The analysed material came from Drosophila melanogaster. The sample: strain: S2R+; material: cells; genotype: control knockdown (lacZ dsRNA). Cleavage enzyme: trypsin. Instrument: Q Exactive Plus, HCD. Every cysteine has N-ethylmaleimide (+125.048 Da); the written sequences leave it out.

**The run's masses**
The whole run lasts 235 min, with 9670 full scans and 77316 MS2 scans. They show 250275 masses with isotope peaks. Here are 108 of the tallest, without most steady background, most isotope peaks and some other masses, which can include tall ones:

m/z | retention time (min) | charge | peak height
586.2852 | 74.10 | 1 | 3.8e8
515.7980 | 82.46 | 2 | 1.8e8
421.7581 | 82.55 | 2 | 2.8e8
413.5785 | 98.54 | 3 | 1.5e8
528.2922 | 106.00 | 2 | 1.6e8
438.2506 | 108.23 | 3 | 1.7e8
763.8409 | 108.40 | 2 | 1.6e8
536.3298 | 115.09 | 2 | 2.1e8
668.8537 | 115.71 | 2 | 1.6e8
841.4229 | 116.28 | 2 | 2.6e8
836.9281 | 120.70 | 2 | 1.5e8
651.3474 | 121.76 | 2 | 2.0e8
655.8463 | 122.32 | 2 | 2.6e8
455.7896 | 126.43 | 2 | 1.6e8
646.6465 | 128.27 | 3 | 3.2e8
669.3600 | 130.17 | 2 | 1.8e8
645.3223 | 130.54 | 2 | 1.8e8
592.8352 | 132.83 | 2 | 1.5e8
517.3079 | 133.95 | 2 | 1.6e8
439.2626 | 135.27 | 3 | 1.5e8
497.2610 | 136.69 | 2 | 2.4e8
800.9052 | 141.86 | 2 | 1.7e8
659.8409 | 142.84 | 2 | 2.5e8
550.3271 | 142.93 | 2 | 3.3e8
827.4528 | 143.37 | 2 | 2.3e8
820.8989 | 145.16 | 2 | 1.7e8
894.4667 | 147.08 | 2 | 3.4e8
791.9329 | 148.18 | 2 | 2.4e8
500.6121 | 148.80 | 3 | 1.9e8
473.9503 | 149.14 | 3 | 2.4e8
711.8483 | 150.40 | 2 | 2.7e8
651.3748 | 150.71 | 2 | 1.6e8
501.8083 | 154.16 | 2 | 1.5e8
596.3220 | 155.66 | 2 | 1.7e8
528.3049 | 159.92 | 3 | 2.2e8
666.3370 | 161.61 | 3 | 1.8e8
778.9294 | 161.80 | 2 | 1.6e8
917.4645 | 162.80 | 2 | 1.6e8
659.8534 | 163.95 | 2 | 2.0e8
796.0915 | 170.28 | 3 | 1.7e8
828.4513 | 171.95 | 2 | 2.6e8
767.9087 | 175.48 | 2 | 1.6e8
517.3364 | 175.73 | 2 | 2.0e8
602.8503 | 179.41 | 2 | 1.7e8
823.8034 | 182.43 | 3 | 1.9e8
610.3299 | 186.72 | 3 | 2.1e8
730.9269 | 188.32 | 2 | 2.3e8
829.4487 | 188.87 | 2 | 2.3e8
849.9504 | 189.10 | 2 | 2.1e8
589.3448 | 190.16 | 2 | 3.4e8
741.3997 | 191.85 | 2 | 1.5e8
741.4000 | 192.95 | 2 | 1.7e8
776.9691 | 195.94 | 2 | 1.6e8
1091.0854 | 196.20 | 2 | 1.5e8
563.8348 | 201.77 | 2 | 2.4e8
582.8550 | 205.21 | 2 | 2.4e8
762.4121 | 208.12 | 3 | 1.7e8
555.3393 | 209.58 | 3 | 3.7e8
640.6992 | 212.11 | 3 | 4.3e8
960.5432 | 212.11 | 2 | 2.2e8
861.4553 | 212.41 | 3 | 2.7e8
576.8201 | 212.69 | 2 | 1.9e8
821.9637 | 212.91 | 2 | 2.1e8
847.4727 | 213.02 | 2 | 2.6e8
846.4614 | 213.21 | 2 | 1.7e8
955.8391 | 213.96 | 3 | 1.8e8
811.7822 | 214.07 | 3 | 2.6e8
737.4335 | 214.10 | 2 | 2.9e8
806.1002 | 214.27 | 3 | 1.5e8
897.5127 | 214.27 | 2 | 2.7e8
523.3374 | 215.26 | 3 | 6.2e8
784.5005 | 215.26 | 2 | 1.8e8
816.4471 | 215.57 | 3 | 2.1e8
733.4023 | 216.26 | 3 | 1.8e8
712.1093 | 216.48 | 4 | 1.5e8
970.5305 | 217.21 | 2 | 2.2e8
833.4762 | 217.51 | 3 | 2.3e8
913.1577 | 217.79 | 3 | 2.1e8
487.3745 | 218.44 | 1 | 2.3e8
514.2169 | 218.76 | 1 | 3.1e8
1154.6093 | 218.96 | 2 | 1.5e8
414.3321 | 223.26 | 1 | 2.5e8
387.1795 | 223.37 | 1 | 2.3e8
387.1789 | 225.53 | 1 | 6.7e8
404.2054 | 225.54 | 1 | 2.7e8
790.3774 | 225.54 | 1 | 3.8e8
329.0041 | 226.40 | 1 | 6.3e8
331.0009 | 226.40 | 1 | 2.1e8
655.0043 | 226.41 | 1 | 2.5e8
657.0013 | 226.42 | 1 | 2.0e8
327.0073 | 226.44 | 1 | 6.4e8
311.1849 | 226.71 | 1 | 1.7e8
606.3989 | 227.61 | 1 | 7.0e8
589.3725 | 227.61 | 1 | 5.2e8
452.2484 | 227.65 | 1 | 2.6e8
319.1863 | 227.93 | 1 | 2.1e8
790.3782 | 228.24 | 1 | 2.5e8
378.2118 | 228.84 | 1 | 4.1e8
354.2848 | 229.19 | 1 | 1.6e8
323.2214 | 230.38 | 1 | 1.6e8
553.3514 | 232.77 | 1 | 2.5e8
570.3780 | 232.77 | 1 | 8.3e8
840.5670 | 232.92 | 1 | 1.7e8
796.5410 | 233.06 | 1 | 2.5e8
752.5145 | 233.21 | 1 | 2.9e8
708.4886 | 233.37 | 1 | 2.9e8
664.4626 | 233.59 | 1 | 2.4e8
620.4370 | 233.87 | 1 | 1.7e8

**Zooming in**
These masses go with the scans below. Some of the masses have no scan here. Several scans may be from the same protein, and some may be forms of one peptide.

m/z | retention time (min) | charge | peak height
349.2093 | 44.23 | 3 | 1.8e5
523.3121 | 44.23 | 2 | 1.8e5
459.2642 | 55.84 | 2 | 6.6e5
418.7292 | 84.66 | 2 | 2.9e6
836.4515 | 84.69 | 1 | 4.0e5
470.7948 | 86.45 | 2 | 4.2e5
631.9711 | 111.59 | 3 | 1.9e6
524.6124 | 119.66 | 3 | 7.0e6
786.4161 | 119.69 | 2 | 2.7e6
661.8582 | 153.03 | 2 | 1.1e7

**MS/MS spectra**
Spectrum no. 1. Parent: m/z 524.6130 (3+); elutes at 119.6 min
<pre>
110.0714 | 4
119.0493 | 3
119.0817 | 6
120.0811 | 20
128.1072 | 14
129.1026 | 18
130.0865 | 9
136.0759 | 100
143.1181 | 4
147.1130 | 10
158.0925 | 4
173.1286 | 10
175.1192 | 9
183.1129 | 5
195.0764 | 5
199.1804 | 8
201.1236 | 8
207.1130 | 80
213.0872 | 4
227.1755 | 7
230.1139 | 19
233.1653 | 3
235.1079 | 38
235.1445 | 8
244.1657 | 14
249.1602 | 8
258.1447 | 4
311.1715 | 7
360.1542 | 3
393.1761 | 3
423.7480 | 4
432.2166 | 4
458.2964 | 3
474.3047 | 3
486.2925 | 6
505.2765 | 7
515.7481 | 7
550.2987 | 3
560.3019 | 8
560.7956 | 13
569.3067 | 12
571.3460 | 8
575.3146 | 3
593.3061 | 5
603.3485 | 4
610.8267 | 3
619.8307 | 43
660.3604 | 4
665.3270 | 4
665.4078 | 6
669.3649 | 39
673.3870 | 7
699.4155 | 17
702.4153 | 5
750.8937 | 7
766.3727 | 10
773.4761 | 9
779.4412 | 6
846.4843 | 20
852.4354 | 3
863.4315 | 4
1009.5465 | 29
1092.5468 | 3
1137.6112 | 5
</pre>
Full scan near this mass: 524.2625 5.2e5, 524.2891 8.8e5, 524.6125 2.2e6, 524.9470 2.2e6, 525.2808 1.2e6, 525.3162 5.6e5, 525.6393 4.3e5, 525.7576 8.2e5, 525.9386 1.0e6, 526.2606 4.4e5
Fragment assignments:
ion	m/z
F immonium	120.08
y1-18	129.10
y1-17	130.09
Y immonium	136.08
y1	147.11
int VT-28	173.13
int VT-18	183.11
int VT	201.12
a2	207.11
int TQ	230.11
b2	235.11
y2-18	258.14
int TQY	393.18
y7^2+	423.75
y4	486.29
y8^2+	505.28
y9-18^2+	560.30
y9-17^2+	560.80
y9^2+	569.31
y10-18^2+	610.83
y10^2+	619.83
y11-18^2+	660.36
y11^2+	669.36
y6	699.42
y12^2+	750.89
y7	846.48
y8	1009.55
y9	1137.61
Leading candidate: AYVTQYFGRPLEK
Confidence in the match: 0.99
Source protein: Exocyst complex component 1 (Sec3, Q9VVG4)

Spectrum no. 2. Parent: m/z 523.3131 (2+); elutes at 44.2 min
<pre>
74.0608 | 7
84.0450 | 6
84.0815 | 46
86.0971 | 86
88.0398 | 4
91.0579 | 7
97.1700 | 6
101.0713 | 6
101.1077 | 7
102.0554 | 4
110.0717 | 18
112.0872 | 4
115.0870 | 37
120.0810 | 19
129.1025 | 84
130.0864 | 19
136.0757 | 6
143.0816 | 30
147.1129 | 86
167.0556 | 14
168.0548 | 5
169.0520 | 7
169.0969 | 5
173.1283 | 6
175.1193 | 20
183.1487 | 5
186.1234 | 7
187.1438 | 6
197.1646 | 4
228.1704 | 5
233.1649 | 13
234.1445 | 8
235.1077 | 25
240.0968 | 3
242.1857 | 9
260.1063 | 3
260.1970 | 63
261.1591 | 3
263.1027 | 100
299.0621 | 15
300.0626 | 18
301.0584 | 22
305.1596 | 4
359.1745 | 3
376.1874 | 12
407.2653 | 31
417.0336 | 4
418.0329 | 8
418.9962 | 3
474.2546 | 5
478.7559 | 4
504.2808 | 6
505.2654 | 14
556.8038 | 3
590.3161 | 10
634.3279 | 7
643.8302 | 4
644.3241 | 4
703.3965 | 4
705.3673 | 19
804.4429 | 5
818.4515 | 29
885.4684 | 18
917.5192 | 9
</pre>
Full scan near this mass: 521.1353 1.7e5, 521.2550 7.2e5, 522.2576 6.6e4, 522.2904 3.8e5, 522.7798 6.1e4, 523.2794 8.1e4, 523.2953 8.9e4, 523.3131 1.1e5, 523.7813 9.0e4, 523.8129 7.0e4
Fragment assignments:
ion	m/z
Q-17 immonium	84.05
K-17 immonium	84.08
L/I immonium	86.10
Q immonium	101.07
a1	101.11
R-17 immonium	112.09
Y immonium	136.08
y1	175.12
b2	228.17
y5	634.33
y6	705.37
y7	818.45
y8	917.52
Leading candidate: KVIAQYPAR
Confidence in the match: 0.99
Source protein: Exocyst complex component 1 (Sec3, Q9VVG4)

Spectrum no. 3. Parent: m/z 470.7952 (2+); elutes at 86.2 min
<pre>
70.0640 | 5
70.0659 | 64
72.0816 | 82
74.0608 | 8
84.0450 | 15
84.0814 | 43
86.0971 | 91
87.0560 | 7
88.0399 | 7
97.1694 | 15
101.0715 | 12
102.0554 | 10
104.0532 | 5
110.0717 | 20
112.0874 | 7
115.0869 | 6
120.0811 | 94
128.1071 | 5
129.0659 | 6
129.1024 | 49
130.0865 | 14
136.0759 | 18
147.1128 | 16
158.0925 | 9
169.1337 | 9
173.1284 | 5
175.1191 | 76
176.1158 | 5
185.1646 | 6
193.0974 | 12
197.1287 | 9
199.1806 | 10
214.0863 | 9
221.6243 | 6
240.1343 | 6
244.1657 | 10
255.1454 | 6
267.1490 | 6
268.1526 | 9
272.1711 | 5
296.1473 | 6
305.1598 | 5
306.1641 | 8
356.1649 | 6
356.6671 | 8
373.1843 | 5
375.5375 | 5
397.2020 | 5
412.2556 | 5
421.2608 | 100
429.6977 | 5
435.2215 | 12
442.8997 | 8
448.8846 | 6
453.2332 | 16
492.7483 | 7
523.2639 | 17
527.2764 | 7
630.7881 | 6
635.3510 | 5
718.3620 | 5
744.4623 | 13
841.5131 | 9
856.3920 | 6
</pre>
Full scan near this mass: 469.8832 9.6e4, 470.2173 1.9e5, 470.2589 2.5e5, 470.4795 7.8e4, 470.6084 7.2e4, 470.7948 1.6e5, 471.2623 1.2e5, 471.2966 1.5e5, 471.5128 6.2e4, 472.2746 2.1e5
Fragment assignments:
ion	m/z
P immonium	70.07
V immonium	72.08
K-17 immonium	84.08
L/I immonium	86.10
D immonium	88.04
y1-18	129.10
y1-17	130.09
y1	147.11
a2	169.13
b2	197.13
y8-18^2+	412.26
y8^2+	421.26
y7	744.46
y8	841.51
Leading candidate: VPGLDALKK
Confidence in the match: 0.30
Source protein: Exocyst complex component 1 (Sec3, Q9VVG4), if the peptide is right

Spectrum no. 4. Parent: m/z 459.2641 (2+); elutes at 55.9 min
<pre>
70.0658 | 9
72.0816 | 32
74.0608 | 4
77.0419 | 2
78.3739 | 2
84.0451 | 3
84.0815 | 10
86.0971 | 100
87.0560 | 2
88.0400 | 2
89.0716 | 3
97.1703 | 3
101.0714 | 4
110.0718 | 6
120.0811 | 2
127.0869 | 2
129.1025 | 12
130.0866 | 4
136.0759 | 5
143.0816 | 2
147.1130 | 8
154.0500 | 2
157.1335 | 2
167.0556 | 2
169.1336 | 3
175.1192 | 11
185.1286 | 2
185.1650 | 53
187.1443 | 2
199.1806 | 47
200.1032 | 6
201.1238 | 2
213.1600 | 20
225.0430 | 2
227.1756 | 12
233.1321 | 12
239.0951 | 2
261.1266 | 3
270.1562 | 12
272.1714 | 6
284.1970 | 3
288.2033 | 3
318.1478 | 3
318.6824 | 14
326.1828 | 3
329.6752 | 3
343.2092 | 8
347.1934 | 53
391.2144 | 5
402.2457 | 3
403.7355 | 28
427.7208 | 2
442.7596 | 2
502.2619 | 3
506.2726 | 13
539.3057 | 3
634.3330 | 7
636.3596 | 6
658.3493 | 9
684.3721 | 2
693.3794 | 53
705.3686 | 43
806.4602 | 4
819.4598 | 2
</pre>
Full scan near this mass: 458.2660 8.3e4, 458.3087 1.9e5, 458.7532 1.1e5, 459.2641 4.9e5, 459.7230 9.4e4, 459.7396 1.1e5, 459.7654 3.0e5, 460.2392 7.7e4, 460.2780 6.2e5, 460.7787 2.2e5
Compared with scan 2, the neutral mass is about 128.10 Da lighter. Recurring here: scan 2's y1, y5 and y6.
Fragment assignments:
ion	m/z
P immonium	70.07
V immonium	72.08
Q-17 immonium	84.05
L/I immonium	86.10
Q immonium	101.07
Y immonium	136.08
int IA-28	157.13
y1	175.12
int IA	185.13
a2	185.17
int AQ	200.10
b2	213.16
b3	284.20
y3-17	326.18
y3	343.21
y4	506.27
y5	634.33
y6	705.37
Leading candidate: VIAQYPAR
Confidence in the match: 0.98
Source protein: Exocyst complex component 1 (Sec3, Q9VVG4)

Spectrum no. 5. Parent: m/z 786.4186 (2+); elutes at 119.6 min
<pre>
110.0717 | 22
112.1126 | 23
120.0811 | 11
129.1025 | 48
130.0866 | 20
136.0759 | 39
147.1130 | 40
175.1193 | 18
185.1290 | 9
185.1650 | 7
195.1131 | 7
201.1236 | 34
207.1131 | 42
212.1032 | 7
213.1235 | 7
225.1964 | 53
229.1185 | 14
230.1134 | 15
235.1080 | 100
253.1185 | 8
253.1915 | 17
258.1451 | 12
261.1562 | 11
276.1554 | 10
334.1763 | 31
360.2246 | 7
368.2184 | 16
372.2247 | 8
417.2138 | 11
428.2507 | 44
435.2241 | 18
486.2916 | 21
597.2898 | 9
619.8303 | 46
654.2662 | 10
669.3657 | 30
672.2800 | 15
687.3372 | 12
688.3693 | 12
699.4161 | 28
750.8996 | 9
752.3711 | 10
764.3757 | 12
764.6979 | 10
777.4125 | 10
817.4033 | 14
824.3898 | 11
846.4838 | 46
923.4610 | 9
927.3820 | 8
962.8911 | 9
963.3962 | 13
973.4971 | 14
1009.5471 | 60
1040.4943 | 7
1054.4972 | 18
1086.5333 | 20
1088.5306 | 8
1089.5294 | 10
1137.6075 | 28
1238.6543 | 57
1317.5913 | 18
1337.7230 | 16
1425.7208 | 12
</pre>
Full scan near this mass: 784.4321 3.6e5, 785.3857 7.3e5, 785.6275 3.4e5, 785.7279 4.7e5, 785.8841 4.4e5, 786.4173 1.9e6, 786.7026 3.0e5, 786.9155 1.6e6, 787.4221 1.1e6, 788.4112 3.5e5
The same neutral mass as scan 1, at another charge and at about the same time. Recurring here: scan 1's y4, y6, y7, y8, y9, y10^2+, y11^2+ and y12^2+.
Fragment assignments:
ion	m/z
F immonium	120.08
y1-18	129.10
y1-17	130.09
Y immonium	136.08
y1	147.11
int VT	201.12
a2	207.11
int TQ-18	212.10
int TQ	230.11
b2	235.11
y2-18	258.15
y2	276.16
b3	334.18
b4-18	417.21
b4	435.22
y4	486.29
y10^2+	619.83
y11^2+	669.37
y6	699.42
y12^2+	750.90
prec-18^2+	777.41
y7	846.48
y8	1009.55
b9	1086.53
y9	1137.61
y10	1238.65
y11	1337.72
b12	1425.72
Leading candidate: AYVTQYFGRPLEK
Confidence in the match: 0.90
Source protein: Exocyst complex component 1 (Sec3, Q9VVG4)

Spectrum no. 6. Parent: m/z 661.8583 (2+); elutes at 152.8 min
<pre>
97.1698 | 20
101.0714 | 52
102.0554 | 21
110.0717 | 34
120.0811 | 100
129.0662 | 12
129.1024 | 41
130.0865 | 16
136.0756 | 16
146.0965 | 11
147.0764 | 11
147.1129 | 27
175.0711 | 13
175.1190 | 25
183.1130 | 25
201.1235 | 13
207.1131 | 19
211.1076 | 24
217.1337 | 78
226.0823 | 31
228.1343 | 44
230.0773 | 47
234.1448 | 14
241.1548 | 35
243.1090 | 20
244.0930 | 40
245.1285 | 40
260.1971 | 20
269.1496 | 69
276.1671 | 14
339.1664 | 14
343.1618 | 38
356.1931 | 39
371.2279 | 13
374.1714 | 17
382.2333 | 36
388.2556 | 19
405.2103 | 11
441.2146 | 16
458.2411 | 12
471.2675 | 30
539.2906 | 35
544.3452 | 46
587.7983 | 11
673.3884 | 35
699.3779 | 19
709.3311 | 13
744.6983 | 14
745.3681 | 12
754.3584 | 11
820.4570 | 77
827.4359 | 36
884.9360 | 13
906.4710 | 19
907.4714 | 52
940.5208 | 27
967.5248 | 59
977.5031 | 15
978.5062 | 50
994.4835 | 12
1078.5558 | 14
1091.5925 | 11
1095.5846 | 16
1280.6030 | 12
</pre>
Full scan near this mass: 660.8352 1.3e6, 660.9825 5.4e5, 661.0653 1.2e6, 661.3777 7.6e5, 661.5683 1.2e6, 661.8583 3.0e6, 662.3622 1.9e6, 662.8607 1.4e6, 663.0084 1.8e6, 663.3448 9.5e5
Fragment assignments:
ion	m/z
Q immonium	101.07
E immonium	102.06
F immonium	120.08
y1-18	129.10
y1-17	130.09
y1	147.11
b2-17	211.11
b2	228.13
y2	260.20
b3-17	339.17
b3	356.19
y3-17	371.23
y3	388.26
y9-18^2+	539.29
y5	544.35
y6	673.39
y7	820.46
y8	967.52
y9-17	1078.56
y9	1095.58
Leading candidate: LNQFFEGVQLK
Confidence in the match: 0.99
Source protein: Exocyst complex component 1 (Sec3, Q9VVG4)

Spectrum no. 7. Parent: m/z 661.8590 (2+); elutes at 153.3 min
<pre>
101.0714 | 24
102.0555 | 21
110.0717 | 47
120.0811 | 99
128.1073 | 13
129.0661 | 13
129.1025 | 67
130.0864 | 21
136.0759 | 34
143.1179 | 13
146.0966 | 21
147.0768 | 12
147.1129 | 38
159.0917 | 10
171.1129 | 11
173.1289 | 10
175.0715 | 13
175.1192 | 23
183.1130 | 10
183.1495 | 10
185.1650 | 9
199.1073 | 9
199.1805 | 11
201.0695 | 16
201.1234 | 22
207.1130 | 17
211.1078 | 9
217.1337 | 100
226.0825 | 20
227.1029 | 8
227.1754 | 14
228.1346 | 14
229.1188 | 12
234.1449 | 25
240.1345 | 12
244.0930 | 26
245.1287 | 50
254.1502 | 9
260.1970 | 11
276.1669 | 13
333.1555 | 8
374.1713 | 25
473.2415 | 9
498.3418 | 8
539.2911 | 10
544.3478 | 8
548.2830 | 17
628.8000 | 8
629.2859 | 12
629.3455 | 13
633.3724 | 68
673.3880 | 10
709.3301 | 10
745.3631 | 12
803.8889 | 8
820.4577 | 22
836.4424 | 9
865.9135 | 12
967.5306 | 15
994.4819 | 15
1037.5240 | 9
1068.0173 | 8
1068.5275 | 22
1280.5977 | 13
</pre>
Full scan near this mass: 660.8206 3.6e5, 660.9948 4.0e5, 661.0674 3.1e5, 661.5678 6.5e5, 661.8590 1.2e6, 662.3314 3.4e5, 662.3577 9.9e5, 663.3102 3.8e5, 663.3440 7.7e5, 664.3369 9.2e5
The same precursor as scan 6 and at about the same time. Shared peaks include that scan's b2, y1, y2, y5, y6, y7 and y8.
Fragment assignments:
ion	m/z
Q immonium	101.07
E immonium	102.06
F immonium	120.08
y1-18	129.10
y1-17	130.09
y1	147.11
b2-17	211.11
b2	228.13
y2	260.20
y9-18^2+	539.29
y5	544.35
y6	673.39
y7	820.46
y8	967.53
Leading candidate: LNQFFEGVQLK
Confidence in the match: 0.99
Source protein: Exocyst complex component 1 (Sec3, Q9VVG4)

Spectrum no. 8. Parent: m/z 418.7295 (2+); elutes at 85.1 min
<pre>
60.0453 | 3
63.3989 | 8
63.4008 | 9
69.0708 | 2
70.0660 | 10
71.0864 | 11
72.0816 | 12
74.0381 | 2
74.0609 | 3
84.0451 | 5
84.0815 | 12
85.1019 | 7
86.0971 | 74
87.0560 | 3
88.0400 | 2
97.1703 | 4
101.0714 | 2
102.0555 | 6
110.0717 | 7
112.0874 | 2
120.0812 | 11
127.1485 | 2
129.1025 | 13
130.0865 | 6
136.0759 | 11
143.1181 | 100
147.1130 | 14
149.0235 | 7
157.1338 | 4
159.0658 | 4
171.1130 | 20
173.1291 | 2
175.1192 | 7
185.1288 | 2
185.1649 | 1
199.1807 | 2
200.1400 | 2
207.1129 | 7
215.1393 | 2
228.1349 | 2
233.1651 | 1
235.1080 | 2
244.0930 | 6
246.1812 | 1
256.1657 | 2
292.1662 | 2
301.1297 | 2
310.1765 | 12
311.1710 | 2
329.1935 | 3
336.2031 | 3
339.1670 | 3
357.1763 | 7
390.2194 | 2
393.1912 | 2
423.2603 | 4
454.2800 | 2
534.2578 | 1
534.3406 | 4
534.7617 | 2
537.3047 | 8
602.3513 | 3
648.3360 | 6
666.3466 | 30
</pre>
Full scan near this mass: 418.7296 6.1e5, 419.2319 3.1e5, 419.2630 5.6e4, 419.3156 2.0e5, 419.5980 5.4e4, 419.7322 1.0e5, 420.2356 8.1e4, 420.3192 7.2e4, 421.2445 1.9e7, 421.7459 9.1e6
Fragment assignments:
ion	m/z
E-18 immonium	84.05
K-17 immonium	84.08
L/I immonium	86.10
N immonium	87.06
E immonium	102.06
y1-18	129.10
y1-17	130.09
Y immonium	136.08
a2	143.12
y1	147.11
b2	171.11
int NL-28	200.14
int NL	228.13
int EN	244.09
y2-18	292.17
y2	310.18
int LEN-18	339.17
int LEN	357.18
y6^2+	390.22
y3	423.26
y4	537.30
y5-18	648.34
y5	666.35
Leading candidate: GLENLYK
Confidence in the match: 0.98
Source protein: Exocyst complex component 1 (Sec3, Q9VVG4)

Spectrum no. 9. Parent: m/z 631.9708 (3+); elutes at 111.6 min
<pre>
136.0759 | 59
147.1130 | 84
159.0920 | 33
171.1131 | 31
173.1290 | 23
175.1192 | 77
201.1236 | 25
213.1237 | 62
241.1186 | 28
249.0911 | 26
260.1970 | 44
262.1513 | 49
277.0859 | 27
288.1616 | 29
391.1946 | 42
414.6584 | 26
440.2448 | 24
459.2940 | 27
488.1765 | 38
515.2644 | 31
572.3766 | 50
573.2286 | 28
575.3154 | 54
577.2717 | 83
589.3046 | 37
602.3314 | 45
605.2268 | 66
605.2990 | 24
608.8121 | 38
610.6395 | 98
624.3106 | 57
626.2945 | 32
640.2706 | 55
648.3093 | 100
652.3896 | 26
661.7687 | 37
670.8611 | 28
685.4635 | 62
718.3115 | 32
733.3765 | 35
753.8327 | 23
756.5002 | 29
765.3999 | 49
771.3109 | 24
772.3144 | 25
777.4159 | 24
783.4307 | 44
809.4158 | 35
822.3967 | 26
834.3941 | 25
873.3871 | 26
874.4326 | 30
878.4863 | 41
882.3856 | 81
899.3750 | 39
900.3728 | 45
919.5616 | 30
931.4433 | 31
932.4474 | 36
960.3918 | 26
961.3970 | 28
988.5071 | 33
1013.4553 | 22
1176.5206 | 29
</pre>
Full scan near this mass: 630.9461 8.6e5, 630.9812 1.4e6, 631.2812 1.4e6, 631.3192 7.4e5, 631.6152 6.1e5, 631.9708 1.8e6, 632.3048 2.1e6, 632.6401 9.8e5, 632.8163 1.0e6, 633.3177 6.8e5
Fragment assignments:
ion	m/z
Y immonium	136.08
y1	147.11
a2	249.09
y2	260.20
b2	277.09
b6^2+	414.66
y4	459.29
b7^2+	488.18
y5	572.38
y10^2+	602.33
b9^2+	605.23
prec-64^3+	610.64
prec-17^3+	626.29
b10^2+	661.77
y11^2+	670.86
y6	685.46
b11^2+	718.31
b12^2+	753.83
y7	756.50
y13-64^2+	777.42
y13^2+	809.42
y8	919.56
Leading candidate: M(+15.99)ENYHHM(+15.99)YALLAQLK
Confidence in the match: 0.99
Source protein: Exocyst complex component 1 (Sec3, Q9VVG4)

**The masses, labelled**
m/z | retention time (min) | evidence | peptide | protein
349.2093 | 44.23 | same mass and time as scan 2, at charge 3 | KVIAQYPAR | Sec3
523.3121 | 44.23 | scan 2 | KVIAQYPAR | Sec3
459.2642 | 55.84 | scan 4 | VIAQYPAR | Sec3
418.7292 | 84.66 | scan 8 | GLENLYK | Sec3
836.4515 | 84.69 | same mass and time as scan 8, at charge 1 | GLENLYK | Sec3
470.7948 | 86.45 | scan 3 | VPGLDALKK (only a guess) | Sec3, if the peptide is right
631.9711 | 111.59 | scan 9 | M(+15.99)ENYHHM(+15.99)YALLAQLK | Sec3
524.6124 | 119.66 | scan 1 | AYVTQYFGRPLEK | Sec3
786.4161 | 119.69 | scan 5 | AYVTQYFGRPLEK | Sec3
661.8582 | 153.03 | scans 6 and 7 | LNQFFEGVQLK | Sec3

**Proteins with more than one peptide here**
- Scans 1, 2, 4, 5, 6, 7, 8 and 9: 6 peptides of Exocyst complex component 1 (Sec3, Q9VVG4). These scans cover residues 725-739, 760-783, 806-814 and 819-825 of its 889 residues. Scan 3 may belong here too.